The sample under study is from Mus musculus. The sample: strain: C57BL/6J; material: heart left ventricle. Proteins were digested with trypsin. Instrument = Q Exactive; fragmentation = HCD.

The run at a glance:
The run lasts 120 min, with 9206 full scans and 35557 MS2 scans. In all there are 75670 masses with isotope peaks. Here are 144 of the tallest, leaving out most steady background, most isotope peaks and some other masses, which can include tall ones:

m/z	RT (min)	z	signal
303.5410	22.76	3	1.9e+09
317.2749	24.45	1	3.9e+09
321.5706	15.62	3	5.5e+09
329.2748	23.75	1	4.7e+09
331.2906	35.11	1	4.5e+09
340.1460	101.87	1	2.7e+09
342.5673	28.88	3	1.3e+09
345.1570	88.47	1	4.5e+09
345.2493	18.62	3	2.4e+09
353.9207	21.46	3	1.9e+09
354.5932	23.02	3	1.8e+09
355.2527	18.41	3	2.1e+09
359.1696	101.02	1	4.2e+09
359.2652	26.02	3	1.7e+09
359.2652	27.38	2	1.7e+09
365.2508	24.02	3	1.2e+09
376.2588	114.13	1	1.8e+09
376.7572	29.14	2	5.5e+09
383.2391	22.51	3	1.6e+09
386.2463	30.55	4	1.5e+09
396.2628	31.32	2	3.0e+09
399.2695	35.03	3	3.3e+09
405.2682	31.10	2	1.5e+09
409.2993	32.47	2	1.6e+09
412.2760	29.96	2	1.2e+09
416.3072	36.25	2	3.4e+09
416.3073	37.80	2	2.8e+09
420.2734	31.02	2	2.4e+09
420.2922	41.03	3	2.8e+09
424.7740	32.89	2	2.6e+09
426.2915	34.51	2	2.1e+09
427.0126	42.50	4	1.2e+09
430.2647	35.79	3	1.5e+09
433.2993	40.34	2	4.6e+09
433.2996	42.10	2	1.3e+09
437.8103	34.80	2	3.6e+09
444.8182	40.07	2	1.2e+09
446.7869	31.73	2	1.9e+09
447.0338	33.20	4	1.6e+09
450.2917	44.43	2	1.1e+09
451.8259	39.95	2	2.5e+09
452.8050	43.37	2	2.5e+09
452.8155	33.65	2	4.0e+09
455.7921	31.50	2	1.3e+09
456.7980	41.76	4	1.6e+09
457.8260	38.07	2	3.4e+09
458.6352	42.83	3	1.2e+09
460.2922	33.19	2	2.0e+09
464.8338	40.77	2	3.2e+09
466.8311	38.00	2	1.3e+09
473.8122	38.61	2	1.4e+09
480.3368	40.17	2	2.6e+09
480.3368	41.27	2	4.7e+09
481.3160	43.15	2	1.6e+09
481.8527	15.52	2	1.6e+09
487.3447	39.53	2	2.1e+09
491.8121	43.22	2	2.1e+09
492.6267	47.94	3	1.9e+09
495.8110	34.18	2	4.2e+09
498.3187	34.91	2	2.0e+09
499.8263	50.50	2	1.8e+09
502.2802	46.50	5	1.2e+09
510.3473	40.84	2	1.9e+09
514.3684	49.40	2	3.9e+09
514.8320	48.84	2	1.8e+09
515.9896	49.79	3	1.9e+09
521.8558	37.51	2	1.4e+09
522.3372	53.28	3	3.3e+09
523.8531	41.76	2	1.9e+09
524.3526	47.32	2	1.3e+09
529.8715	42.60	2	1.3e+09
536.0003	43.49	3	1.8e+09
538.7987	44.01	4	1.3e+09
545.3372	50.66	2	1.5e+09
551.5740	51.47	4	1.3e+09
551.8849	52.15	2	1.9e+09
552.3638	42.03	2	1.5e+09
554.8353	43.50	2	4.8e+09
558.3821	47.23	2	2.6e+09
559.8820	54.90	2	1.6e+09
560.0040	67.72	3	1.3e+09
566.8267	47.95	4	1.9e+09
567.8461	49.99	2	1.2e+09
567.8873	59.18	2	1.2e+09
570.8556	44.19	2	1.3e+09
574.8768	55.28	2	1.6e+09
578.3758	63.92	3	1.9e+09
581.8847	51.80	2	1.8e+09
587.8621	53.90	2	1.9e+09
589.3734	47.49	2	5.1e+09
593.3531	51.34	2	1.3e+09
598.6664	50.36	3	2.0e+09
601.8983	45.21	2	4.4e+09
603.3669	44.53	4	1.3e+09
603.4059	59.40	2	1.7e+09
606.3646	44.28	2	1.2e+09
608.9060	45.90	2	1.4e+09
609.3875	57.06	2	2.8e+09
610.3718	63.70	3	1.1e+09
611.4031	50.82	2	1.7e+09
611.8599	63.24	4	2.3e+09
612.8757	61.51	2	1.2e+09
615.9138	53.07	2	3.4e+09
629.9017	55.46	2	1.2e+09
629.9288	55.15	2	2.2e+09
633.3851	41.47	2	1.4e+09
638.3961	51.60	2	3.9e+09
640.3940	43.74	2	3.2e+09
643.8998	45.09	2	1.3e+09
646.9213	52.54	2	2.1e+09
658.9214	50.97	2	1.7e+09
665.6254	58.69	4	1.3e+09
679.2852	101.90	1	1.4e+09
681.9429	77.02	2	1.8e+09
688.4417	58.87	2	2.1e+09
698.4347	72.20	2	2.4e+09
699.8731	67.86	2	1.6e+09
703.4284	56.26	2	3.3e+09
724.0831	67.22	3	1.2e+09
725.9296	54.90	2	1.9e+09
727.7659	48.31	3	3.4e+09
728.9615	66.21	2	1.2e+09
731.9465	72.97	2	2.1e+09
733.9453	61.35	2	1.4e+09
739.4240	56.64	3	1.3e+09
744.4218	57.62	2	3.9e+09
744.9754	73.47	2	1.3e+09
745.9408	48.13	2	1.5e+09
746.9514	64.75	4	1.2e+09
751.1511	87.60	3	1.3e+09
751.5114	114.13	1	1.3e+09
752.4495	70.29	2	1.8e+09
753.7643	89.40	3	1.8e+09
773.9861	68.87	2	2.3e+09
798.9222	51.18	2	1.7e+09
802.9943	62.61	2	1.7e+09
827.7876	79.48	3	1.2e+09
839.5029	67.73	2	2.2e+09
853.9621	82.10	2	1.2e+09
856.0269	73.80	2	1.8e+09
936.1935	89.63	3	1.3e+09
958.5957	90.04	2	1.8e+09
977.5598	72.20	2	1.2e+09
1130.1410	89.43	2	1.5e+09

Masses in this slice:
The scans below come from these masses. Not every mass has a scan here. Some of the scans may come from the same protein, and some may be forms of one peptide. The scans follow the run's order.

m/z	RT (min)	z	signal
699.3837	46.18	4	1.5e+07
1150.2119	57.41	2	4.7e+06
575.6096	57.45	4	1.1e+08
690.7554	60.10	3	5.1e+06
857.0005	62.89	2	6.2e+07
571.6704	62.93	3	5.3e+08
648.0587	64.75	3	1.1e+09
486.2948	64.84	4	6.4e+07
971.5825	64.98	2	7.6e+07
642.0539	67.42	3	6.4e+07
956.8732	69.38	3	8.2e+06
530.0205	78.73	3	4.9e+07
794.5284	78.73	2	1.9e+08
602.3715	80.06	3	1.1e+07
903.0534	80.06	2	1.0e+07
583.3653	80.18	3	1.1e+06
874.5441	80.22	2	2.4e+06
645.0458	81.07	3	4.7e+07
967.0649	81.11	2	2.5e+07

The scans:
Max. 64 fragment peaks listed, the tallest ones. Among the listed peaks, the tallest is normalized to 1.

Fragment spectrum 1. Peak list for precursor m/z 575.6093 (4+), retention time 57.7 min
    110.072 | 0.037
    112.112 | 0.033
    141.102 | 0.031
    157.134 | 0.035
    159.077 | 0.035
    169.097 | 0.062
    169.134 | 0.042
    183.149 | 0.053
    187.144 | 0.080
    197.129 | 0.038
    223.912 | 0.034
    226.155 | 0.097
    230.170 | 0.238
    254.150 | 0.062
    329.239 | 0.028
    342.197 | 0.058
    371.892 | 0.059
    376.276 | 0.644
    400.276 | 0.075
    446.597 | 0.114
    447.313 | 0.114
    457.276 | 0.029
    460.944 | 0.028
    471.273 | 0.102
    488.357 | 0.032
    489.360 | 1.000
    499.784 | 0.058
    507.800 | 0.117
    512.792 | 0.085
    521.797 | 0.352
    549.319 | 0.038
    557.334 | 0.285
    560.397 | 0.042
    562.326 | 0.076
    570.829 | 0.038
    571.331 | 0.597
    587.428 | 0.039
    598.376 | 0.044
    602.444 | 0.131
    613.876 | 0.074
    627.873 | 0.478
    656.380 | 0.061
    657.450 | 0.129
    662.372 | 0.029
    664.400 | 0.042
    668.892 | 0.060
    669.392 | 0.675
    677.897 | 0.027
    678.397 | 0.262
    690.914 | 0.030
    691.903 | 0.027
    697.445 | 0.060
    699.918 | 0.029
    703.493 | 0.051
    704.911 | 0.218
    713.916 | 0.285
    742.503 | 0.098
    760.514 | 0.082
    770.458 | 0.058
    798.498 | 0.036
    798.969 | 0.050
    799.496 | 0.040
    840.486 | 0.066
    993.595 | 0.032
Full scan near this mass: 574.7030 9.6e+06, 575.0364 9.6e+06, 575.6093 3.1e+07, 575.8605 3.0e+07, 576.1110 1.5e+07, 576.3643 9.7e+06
Rank 1: [TMT6plex]-K[TMT6plex]HGC[Carbamidomethyl]TVLTALGTILK[TMT6plex]
Match confidence: 0.99
Alternatives: nothing close
Source protein: Myoglobin (Mb, P04247)
Identified fragments: y1 376.276 | y2 489.360 | y3 602.444 | y4 703.493 | y5 760.514 | b1 587.428 | b4 2+ 471.273 | b5 2+ 521.797 | b6 2+ 571.331 | b7 2+ 627.873 | b8 2+ 678.397 | b9 2+ 713.916 | b10 2+ 770.458 | b11 2+ 798.969 | y5-H2O 742.503 | b5-H2O 2+ 512.792 | b6-H2O 2+ 562.326 | b8-H2O 2+ 669.392 | b9-H2O 2+ 704.911 | b12-H2O 2+ 840.486 | int GT 159.077 | imm H 110.072 | whole tag 230.170

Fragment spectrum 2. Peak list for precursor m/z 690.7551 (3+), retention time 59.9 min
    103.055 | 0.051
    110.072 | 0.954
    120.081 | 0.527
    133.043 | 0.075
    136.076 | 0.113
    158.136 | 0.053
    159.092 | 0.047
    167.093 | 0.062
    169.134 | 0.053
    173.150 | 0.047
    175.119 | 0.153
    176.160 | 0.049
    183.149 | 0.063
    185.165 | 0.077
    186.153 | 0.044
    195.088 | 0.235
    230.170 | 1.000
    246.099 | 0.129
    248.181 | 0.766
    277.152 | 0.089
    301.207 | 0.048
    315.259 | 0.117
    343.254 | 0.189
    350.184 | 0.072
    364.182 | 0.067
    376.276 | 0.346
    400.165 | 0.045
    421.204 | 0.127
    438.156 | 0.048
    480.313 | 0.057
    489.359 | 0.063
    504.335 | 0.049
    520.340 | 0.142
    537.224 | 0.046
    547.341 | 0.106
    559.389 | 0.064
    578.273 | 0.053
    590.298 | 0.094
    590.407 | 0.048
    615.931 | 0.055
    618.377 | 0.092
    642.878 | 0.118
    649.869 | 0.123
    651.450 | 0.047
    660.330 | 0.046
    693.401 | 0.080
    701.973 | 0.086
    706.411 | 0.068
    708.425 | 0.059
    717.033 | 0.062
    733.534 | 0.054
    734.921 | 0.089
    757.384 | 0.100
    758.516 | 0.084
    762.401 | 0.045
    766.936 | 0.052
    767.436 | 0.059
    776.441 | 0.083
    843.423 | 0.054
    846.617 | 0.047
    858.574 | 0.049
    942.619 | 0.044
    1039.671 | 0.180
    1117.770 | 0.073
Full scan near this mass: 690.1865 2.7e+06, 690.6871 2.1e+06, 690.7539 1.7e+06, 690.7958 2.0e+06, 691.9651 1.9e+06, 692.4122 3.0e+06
Rank 1: HGC[Carbamidomethyl]TVLTALGTILK[TMT6plex]K[TMT6plex]
Match confidence: 0.99
Alternatives: nothing close
Source protein: Myoglobin (Mb, P04247)
Identified fragments: y1 376.276 | y2 733.534 | y3 846.617 | y6 1117.770 | y6 2+ 559.389 | y7 2+ 615.931 | y8 2+ 651.450 | y9 2+ 701.973 | y10 2+ 758.516 | y12 2+ 858.574 | b2 195.088 | b4-H2O 438.156 | b5-H2O 537.224 | a2 167.093 | imm H 110.072 | imm C(cam) 133.043 | whole tag 230.170

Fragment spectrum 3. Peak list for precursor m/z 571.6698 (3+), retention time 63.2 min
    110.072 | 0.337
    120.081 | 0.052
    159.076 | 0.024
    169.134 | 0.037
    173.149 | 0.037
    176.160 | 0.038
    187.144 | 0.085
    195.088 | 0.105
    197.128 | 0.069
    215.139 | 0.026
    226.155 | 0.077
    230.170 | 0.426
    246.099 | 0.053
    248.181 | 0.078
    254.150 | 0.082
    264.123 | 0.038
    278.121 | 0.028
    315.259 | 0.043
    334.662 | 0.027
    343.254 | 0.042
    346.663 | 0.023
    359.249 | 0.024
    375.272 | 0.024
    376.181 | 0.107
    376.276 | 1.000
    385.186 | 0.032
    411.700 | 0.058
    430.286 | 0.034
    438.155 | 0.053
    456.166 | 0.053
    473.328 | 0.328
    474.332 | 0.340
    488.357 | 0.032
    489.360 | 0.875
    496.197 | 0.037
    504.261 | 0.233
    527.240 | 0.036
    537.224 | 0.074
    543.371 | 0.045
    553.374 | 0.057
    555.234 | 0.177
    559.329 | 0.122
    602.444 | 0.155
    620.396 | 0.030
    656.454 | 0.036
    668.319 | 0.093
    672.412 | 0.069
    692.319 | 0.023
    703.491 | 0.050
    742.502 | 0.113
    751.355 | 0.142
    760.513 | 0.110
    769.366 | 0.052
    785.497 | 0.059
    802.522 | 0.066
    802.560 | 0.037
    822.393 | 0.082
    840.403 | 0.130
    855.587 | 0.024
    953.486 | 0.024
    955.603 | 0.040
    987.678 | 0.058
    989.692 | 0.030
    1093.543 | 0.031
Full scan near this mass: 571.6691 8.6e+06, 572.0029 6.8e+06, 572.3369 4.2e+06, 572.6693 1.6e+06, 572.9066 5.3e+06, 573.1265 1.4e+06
Compared with scan 2, this peptide measures about 357.26 Da lighter. Recurring here: that scan's b2 and y1. Shifted by that mass: scan 2's y3 to 489.360 (y2 here), y6 to 760.513 (y5 here).
Rank 1: HGC[Carbamidomethyl]TVLTALGTILK[TMT6plex]
Match confidence: 0.99
Alternatives: nothing close
Source protein: Myoglobin (Mb, P04247)
Identified fragments: y1 376.276 | y2 489.360 | y3 602.444 | y4 703.491 | y5 760.513 | b2 195.088 | b4 456.166 | b5 555.234 | b5 2+ 278.121 | b6 668.319 | b6 2+ 334.662 | b7 769.366 | b7 2+ 385.186 | b8 840.403 | b9 953.486 | y1-NH3 359.249 | y5-H2O 742.502 | y6-H2O 855.587 | b4-H2O 438.155 | b5-H2O 537.224 | b7-H2O 751.355 | b7-H2O 2+ 376.181 | b8-H2O 822.393 | b8-H2O 2+ 411.700 | b11-H2O 1093.543 | a5 527.240 | int GT 159.076 | int LT-CO 187.144 | int LT-H2O 197.128 | int LT 215.139 | imm H 110.072 | whole tag 230.170

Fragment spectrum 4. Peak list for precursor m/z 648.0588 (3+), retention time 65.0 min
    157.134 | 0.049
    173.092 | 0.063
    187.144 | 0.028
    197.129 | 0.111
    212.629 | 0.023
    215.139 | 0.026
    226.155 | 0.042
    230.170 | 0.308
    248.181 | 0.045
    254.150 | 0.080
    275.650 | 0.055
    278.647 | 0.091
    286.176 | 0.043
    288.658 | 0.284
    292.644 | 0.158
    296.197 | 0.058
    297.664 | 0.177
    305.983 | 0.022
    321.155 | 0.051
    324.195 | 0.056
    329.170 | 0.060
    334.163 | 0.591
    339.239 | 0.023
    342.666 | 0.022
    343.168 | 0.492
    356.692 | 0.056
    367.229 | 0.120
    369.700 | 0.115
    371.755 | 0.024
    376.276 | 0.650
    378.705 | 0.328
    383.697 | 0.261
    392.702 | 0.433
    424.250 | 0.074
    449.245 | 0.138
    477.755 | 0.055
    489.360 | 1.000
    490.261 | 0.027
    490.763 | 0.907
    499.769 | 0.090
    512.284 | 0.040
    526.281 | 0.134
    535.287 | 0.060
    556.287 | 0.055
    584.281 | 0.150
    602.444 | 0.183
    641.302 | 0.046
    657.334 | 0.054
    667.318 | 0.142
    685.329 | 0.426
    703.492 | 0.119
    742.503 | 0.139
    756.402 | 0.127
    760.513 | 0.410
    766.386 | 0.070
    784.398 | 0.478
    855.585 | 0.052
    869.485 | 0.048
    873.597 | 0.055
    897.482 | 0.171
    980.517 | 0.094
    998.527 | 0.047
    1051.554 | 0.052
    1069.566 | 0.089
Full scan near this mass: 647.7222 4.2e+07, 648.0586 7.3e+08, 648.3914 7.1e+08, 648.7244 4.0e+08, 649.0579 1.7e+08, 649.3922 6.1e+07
Against scan 3, this peptide measures about 229.17 Da heavier. Recurring here: that scan's y1, y2, y3, y4 and y5. Moved by the same mass, divided by the ion's charge: that scan's b2 to 424.250, b4 to 685.329, b5 to 784.398, b5 2+ to 392.702, b6 to 897.482.
Rank 1: [TMT6plex]-HGC[Carbamidomethyl]TVLTALGTILK[TMT6plex]
Match confidence: 0.99
Alternatives: nothing close
Source protein: Myoglobin (Mb, P04247)
Identified fragments: y1 376.276 | y2 489.360 | y3 602.444 | y4 703.492 | y5 760.513 | y6 873.597 | b1 367.229 | b2 424.250 | b2 2+ 212.629 | b3 584.281 | b3 2+ 292.644 | b4 685.329 | b4 2+ 343.168 | b5 784.398 | b5 2+ 392.702 | b6 897.482 | b6 2+ 449.245 | b7 998.527 | b7 2+ 499.769 | b8 1069.566 | b8 2+ 535.287 | y5-H2O 742.503 | y5-H2O 2+ 371.755 | y6-H2O 855.585 | b4-H2O 667.318 | b4-H2O 2+ 334.163 | b5-H2O 766.386 | b5-H2O 2+ 383.697 | b7-H2O 980.517 | b7-H2O 2+ 490.763 | b8-H2O 1051.554 | b8-H2O 2+ 526.281 | a3 556.287 | a4 657.334 | a5 756.402 | a6 869.485 | int TA 173.092 | int LT-CO 187.144 | int LT-H2O 197.129 | int LT 215.139 | int LTA 286.176 | whole tag 230.170

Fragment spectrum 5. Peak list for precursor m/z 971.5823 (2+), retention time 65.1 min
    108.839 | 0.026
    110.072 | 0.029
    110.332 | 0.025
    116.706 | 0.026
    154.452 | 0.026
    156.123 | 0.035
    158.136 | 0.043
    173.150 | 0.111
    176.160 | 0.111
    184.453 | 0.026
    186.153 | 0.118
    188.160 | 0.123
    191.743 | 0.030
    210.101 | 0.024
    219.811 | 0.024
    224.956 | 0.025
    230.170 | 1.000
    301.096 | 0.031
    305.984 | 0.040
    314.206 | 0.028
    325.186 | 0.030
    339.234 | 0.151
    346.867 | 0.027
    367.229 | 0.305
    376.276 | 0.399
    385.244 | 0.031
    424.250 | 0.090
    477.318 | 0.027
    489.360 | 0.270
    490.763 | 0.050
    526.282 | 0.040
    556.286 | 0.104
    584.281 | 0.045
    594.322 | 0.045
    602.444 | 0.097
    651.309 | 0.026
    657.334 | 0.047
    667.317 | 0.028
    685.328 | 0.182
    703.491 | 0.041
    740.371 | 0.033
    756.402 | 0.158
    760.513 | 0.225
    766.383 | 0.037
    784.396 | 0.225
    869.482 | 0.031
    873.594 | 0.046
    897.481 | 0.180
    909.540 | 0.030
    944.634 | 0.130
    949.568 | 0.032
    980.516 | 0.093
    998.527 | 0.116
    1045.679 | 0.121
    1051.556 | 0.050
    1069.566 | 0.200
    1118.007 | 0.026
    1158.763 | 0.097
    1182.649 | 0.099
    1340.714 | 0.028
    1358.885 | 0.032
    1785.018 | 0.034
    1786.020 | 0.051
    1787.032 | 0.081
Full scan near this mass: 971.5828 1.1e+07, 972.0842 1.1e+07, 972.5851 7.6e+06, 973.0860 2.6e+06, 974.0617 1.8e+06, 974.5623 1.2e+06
The same neutral mass as scan 4, in a different charge state and at about the same time. The peaks in common include that scan's b7, b8, y1, y2, y3, y4, y5 and y6.
Rank 1: [TMT6plex]-HGC[Carbamidomethyl]TVLTALGTILK[TMT6plex]
Match confidence: 0.99
Alternatives: nothing close
Source protein: Myoglobin (Mb, P04247)
Identified fragments: y1 376.276 | y2 489.360 | y3 602.444 | y4 703.491 | y5 760.513 | y6 873.594 | y7 944.634 | y8 1045.679 | y9 1158.763 | y11 1358.885 | b1 367.229 | b2 424.250 | b3 584.281 | b4 685.328 | b5 784.396 | b6 897.481 | b7 998.527 | b8 1069.566 | b9 1182.649 | b11 1340.714 | b4-H2O 667.317 | b5-H2O 766.383 | b7-H2O 980.516 | b7-H2O 2+ 490.763 | b8-H2O 1051.556 | b8-H2O 2+ 526.282 | a1 339.234 | a3 556.286 | a4 657.334 | a5 756.402 | a6 869.482 | int TVL 314.206 | int VLTA 385.244 | imm H 110.072 | whole tag 230.170

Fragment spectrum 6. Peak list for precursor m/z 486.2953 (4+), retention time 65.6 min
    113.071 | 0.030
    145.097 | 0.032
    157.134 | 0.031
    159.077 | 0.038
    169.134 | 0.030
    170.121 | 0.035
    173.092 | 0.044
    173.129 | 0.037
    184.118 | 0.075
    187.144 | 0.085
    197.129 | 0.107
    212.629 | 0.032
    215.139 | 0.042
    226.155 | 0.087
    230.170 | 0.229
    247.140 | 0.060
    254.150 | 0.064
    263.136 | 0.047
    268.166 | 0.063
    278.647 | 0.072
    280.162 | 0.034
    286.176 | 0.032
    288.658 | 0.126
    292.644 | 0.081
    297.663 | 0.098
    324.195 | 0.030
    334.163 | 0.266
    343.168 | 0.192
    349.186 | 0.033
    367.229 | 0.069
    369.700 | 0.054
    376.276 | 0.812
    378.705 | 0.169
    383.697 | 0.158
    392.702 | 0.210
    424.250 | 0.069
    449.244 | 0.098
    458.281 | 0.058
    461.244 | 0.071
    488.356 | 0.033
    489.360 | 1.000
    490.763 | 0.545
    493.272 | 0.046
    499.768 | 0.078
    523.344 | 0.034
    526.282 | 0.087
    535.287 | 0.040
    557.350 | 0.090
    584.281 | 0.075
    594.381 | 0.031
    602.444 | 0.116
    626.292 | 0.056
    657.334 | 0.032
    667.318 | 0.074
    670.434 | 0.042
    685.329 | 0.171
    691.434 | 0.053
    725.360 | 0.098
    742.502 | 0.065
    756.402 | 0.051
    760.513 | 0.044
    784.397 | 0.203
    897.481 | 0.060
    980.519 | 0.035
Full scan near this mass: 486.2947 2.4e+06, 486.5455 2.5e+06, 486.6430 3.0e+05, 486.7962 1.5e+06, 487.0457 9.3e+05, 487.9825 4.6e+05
The same neutral mass as scan 5, at another charge and at about the same time. The peaks in common include that scan's b3, b4, b5, b6, y1, y2, y3 and y5.
Rank 1: [TMT6plex]-HGC[Carbamidomethyl]TVLTALGTILK[TMT6plex]
Match confidence: 0.99
Alternatives: nothing close
Source protein: Myoglobin (Mb, P04247)
Identified fragments: y1 376.276 | y2 489.360 | y3 602.444 | y5 760.513 | y8 2+ 523.344 | b1 367.229 | b1 2+ 184.118 | b2 424.250 | b2 2+ 212.629 | b3 584.281 | b3 2+ 292.644 | b4 685.329 | b4 2+ 343.168 | b5 784.397 | b5 2+ 392.702 | b6 897.481 | b6 2+ 449.244 | b7 2+ 499.768 | b8 2+ 535.287 | y5-H2O 742.502 | b4-H2O 667.318 | b4-H2O 2+ 334.163 | b5-H2O 2+ 383.697 | b7-H2O 980.519 | b7-H2O 2+ 490.763 | b8-H2O 2+ 526.282 | a4 657.334 | a5 756.402 | int TA-CO 145.097 | int GT 159.077 | int TA 173.092 | int LT-CO 187.144 | int LT-H2O 197.129 | int LT 215.139 | int LTA-H2O 268.166 | int LTA 286.176 | whole tag 230.170

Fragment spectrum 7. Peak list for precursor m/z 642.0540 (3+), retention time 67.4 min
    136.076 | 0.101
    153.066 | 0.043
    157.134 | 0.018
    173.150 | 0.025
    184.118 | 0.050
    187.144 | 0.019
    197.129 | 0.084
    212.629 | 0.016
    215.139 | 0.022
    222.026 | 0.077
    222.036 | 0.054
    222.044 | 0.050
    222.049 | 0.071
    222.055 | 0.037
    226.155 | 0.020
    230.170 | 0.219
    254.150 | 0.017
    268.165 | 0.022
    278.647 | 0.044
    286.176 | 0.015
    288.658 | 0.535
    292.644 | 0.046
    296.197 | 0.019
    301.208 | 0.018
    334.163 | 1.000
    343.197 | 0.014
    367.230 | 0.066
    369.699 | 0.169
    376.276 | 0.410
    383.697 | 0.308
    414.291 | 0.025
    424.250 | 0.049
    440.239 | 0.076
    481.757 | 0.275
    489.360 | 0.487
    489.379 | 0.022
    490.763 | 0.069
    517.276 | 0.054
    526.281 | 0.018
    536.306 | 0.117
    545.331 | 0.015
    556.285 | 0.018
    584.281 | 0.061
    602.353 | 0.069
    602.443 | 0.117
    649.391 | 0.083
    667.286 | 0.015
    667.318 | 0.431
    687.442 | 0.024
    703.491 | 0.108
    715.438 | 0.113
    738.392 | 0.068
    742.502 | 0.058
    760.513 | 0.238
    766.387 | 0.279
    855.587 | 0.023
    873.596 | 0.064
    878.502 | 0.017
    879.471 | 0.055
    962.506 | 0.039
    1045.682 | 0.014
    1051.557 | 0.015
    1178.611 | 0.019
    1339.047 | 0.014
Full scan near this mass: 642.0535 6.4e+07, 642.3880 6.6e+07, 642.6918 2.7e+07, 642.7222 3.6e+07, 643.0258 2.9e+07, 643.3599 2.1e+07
Against scan 5, this peptide measures about 18.01 Da lighter. Recurring here: that scan's b3, y1, y2, y3, y4, y5, y6 and y8. Shifted by that mass: that scan's b4 to 667.318, b5 to 766.387, b6 to 879.471, b8 to 1051.557.
Rank 1: [TMT6plex]-HGC[Carbamidomethyl]T[Dehydrated]VLTALGTILK[TMT6plex]
Match confidence: 0.90
Alternatives: nothing close
Source protein: Myoglobin (Mb, P04247)
Identified fragments: y1 376.276 | y2 489.360 | y3 602.443 | y4 703.491 | y5 760.513 | y6 873.596 | y8 1045.682 | b1 367.230 | b1 2+ 184.118 | b2 424.250 | b2 2+ 212.629 | b3 584.281 | b3 2+ 292.644 | b4 667.318 | b4 2+ 334.163 | b5 766.387 | b5 2+ 383.697 | b6 879.471 | b6 2+ 440.239 | b7 2+ 490.763 | b8 1051.557 | b8 2+ 526.281 | y5-H2O 742.502 | y6-H2O 855.587 | b7-H2O 962.506 | b7-H2O 2+ 481.757 | b8-H2O 2+ 517.276 | a3 556.285 | a5 738.392 | int LT-CO 187.144 | int LT-H2O 197.129 | int LT 215.139 | int LTA-H2O 268.165 | int LTA 286.176 | int T[Dehydrated]VL 296.197 | int TALG 343.197 | whole tag 230.170

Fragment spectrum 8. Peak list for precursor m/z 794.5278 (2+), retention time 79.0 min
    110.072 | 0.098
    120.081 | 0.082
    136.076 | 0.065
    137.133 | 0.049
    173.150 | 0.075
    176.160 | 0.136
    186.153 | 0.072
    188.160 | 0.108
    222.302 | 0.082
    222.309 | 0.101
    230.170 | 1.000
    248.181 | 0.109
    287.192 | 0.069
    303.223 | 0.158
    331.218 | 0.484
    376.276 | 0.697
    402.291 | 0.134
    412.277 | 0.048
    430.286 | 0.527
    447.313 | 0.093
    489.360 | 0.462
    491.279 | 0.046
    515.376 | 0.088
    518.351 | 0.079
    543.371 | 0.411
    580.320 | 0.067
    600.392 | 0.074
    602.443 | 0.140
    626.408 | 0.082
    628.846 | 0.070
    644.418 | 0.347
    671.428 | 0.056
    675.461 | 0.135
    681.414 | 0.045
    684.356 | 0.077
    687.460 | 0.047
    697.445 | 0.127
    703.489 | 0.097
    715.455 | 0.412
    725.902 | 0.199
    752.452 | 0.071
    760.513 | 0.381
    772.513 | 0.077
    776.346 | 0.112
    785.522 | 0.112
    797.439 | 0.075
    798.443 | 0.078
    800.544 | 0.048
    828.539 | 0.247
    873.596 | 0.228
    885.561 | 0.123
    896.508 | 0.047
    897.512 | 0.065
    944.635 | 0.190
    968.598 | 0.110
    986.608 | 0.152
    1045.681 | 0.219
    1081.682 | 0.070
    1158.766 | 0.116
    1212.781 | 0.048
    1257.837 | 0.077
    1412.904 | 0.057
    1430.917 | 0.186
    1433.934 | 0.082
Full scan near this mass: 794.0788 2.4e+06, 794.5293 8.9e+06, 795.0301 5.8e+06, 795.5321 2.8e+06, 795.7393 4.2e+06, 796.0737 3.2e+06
Relative to scan 3, the neutral mass is about 124.95 Da lighter. Shared peaks include scan 3's y1, y2, y3, y4 and y5. Shifted by that mass: scan 3's b4 to 331.218 (b1 here), b5 to 430.286 (b2 here), b6 to 543.371 (b3 here), b7 to 644.418 (b4 here), b8 to 715.455 (b5 here).
Rank 1: [TMT6plex]-TVLTALGTILK[TMT6plex]
Match confidence: 0.99
Alternatives: nothing close
Source protein: Myoglobin (Mb, P04247)
Identified fragments: y1 376.276 | y2 489.360 | y3 602.443 | y4 703.489 | y5 760.513 | y6 873.596 | y7 944.635 | y8 1045.681 | y9 1158.766 | y10 1257.837 | b1 331.218 | b2 430.286 | b3 543.371 | b4 644.418 | b5 715.455 | b6 828.539 | b7 885.561 | b8 986.608 | b10 1212.781 | b2-H2O 412.277 | b4-H2O 626.408 | b5-H2O 697.445 | b8-H2O 968.598 | b9-H2O 1081.682 | a1 303.223 | a2 402.291 | a3 515.376 | a5 687.460 | a6 800.544 | p-H2O 2+ 785.522 | whole tag 230.170

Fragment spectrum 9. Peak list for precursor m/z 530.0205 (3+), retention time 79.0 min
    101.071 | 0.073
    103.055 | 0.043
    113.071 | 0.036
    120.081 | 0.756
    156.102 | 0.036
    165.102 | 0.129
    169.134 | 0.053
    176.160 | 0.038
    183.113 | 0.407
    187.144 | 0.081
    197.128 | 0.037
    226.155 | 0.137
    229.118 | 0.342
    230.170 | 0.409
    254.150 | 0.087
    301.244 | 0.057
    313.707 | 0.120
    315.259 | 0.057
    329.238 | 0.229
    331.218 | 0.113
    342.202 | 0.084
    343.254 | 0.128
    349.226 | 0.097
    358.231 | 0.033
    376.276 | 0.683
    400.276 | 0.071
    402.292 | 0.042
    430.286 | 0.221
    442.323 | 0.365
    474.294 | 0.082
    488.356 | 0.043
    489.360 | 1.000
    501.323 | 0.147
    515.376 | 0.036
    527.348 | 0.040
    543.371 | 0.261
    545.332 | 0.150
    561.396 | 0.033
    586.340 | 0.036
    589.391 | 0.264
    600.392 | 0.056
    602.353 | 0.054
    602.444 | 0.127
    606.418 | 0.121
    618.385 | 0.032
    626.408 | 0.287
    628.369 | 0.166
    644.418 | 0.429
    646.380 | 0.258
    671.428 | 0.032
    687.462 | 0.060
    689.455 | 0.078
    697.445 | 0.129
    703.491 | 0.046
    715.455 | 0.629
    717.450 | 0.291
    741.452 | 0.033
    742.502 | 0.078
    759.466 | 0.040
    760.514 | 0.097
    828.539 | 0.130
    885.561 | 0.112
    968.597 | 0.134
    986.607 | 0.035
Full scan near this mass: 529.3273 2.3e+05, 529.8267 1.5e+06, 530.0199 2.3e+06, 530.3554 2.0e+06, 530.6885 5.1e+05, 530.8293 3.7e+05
The same neutral mass as scan 8, in a different charge state and at about the same time. Shared peaks include scan 8's b6, b7, b8, y1, y2, y3, y4 and y5.
Rank 1: [TMT6plex]-TVLTALGTILK[TMT6plex]
Match confidence: 0.99
Alternatives: nothing close
Source protein: Myoglobin (Mb, P04247)
Identified fragments: y1 376.276 | y2 489.360 | y3 602.444 | y4 703.491 | y5 760.514 | b1 331.218 | b2 430.286 | b3 543.371 | b4 644.418 | b5 715.455 | b6 828.539 | b7 885.561 | b8 986.607 | y5-H2O 742.502 | b4-H2O 626.408 | b5-H2O 697.445 | b8-H2O 968.597 | a2 402.292 | a3 515.376 | a5 687.462 | whole tag 230.170

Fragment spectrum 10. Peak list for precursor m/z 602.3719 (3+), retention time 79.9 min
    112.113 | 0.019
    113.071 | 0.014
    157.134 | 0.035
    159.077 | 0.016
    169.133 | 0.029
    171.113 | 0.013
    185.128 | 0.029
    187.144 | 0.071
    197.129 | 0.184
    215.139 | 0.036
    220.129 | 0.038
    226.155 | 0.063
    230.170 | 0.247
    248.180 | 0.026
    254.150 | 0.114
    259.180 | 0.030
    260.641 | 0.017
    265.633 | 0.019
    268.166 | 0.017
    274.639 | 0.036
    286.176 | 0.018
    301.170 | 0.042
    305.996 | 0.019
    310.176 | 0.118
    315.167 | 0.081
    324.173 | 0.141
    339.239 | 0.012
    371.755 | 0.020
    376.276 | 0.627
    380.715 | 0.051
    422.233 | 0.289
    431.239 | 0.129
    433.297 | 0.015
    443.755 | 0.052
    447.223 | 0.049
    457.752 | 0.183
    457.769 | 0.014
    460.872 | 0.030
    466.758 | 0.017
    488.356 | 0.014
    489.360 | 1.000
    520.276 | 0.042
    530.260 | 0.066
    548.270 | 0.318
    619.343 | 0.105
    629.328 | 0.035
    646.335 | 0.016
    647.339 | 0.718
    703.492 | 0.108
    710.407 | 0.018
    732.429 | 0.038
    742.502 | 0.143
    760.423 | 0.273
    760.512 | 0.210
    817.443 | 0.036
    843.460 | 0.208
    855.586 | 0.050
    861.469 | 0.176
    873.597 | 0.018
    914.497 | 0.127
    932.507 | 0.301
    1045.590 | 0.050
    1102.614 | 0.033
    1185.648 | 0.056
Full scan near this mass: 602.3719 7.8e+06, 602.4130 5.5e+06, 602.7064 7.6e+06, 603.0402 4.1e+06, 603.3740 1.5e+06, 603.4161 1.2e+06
Compared with scan 3, the neutral mass is about 92.11 Da heavier. Recurring here: that scan's y1, y2, y4 and y5. Shifted by that mass: scan 3's b4 to 548.270 (b3 here), b5 to 647.339 (b4 here), b6 to 760.423 (b5 here), b7 to 861.469 (b6 here), b8 to 932.507 (b7 here).
Rank 1: [TMT6plex]-GC[Carbamidomethyl]TVLTALGTILK[TMT6plex]
Match confidence: 0.99
Alternatives: nothing close
Source protein: Myoglobin (Mb, P04247)
Identified fragments: y1 376.276 | y2 489.360 | y4 703.492 | y5 760.512 | y6 873.597 | b2 447.223 | b3 548.270 | b4 647.339 | b5 760.423 | b6 861.469 | b7 932.507 | b8 1045.590 | b9 1102.614 | y5-H2O 742.502 | y5-H2O 2+ 371.755 | y6-H2O 855.586 | b3-H2O 530.260 | b4-H2O 629.328 | b6-H2O 843.460 | b7-H2O 914.497 | b10-H2O 1185.648 | a3 520.276 | a4 619.343 | a5 732.429 | int AL-CO 157.134 | int GT 159.077 | int LG 171.113 | int AL 185.128 | int LT-CO 187.144 | int LT-H2O 197.129 | int LT 215.139 | int LTA-H2O 268.166 | int LTA 286.176 | whole tag 230.170

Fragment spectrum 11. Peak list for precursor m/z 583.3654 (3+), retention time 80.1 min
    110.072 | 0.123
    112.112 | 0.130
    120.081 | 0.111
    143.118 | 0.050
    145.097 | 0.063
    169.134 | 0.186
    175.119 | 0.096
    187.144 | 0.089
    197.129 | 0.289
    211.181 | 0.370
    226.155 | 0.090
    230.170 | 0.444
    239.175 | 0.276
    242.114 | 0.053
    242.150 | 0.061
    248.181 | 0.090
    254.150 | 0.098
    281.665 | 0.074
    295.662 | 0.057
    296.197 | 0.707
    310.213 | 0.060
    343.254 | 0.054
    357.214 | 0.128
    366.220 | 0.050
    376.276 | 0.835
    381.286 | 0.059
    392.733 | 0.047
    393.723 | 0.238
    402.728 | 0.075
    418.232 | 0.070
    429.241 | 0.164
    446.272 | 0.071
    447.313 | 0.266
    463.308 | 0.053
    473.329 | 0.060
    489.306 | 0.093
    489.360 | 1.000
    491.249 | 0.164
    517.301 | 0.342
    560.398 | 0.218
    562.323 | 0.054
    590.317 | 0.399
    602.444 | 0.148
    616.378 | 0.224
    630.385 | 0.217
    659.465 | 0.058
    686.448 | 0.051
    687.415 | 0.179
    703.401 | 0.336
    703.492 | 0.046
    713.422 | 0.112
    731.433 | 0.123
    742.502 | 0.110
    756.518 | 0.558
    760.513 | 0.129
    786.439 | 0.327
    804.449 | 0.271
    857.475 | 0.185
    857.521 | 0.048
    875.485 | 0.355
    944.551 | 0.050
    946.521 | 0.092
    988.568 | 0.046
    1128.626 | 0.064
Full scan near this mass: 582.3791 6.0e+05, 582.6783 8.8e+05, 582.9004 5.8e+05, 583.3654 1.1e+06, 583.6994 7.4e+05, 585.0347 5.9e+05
Relative to scan 3, this peptide measures about 35.09 Da heavier. The peaks in common include that scan's y1, y2, y3, y4 and y5. Shifted by that mass: scan 3's b4 to 491.249 (b2 here), b5 to 590.317 (b3 here), b6 to 703.401 (b4 here), b7 to 804.449 (b5 here), b8 to 875.485 (b6 here).
Rank 1: [TMT6plex]-C[Carbamidomethyl]TVLTALGTILK[TMT6plex]
Match confidence: 0.99
Alternatives: nothing close
Source protein: Myoglobin (Mb, P04247)
Identified fragments: y1 376.276 | y2 489.360 | y3 602.444 | y4 703.492 | y5 760.513 | b2 491.249 | b3 590.317 | b4 703.401 | b5 804.449 | b6 875.485 | b7 988.568 | y5-H2O 742.502 | b5-H2O 786.439 | b6-H2O 857.475 | b9-H2O 1128.626 | a3 562.323 | int ALG 242.150 | whole tag 230.170

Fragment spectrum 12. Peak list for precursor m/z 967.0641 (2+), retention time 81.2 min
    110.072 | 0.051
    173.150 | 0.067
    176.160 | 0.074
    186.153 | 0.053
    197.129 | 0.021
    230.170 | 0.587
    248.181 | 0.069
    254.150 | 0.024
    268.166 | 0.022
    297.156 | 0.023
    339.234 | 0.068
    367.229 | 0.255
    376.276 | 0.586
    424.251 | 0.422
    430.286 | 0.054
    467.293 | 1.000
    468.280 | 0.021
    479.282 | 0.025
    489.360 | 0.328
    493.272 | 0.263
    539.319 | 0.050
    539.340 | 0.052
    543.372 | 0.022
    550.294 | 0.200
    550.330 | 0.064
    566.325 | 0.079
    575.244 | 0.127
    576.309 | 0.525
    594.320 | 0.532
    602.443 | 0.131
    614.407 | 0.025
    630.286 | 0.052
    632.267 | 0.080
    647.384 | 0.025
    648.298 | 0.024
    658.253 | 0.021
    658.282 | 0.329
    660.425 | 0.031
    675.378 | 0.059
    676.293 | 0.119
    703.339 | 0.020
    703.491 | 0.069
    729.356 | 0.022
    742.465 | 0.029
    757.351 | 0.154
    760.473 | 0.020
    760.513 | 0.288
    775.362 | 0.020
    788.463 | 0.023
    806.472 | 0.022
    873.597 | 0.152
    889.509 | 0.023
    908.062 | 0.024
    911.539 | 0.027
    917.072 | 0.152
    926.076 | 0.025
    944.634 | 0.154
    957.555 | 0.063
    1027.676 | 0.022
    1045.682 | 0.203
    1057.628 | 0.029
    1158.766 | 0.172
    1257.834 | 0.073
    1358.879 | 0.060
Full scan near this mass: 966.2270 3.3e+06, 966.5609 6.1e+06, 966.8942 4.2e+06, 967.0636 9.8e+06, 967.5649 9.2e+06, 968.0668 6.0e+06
Against scan 5, the neutral mass is about 9.04 Da lighter. The peaks in common include that scan's y3, y4, y5, y6, y7, y8, y9 and y11. Shifted by that mass: scan 5's b3 to 575.244, b4 to 676.293, b5 to 775.362.
Rank 1: [TMT6plex]-HGC[Trioxidation]TVLTALGTILK[TMT6plex]
Match confidence: 0.90
Alternatives: nothing close
Source protein: Myoglobin (Mb, P04247)
Identified fragments: y1 376.276 | y2 489.360 | y3 602.443 | y4 703.491 | y5 760.513 | y6 873.597 | y7 944.634 | y8 1045.682 | y9 1158.766 | y10 1257.834 | y11 1358.879 | b1 367.229 | b2 424.251 | b3 575.244 | b4 676.293 | b5 775.362 | y8-H2O 1027.676 | b4-H2O 658.282 | b5-H2O 757.351 | a1 339.234 | a4 648.298 | imm H 110.072 | whole tag 230.170

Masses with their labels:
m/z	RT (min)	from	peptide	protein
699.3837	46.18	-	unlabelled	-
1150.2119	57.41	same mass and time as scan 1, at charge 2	[TMT6plex]-K[TMT6plex]HGC[Carbamidomethyl]TVLTALGTILK[TMT6plex]	Mb
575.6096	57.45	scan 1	[TMT6plex]-K[TMT6plex]HGC[Carbamidomethyl]TVLTALGTILK[TMT6plex]	Mb
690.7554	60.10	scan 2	HGC[Carbamidomethyl]TVLTALGTILK[TMT6plex]K[TMT6plex]	Mb
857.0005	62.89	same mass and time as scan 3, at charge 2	HGC[Carbamidomethyl]TVLTALGTILK[TMT6plex]	Mb
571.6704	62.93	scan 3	HGC[Carbamidomethyl]TVLTALGTILK[TMT6plex]	Mb
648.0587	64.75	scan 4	[TMT6plex]-HGC[Carbamidomethyl]TVLTALGTILK[TMT6plex]	Mb
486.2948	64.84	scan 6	[TMT6plex]-HGC[Carbamidomethyl]TVLTALGTILK[TMT6plex]	Mb
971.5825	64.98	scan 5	[TMT6plex]-HGC[Carbamidomethyl]TVLTALGTILK[TMT6plex]	Mb
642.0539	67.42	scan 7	[TMT6plex]-HGC[Carbamidomethyl]T[Dehydrated]VLTALGTILK[TMT6plex]	Mb
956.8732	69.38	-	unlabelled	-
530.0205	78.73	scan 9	[TMT6plex]-TVLTALGTILK[TMT6plex]	Mb
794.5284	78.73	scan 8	[TMT6plex]-TVLTALGTILK[TMT6plex]	Mb
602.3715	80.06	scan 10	[TMT6plex]-GC[Carbamidomethyl]TVLTALGTILK[TMT6plex]	Mb
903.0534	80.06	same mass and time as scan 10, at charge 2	[TMT6plex]-GC[Carbamidomethyl]TVLTALGTILK[TMT6plex]	Mb
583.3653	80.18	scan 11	[TMT6plex]-C[Carbamidomethyl]TVLTALGTILK[TMT6plex]	Mb
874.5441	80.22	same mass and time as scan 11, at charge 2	[TMT6plex]-C[Carbamidomethyl]TVLTALGTILK[TMT6plex]	Mb
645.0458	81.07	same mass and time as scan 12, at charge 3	[TMT6plex]-HGC[Trioxidation]TVLTALGTILK[TMT6plex]	Mb
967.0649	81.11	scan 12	[TMT6plex]-HGC[Trioxidation]TVLTALGTILK[TMT6plex]	Mb

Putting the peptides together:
- Scans 1, 2, 3, 4, 5, 6, 7, 8, 9, 10, 11 and 12: 6 peptides of Myoglobin (Mb, P04247). These scans cover residues 64-79 of its 154 residues.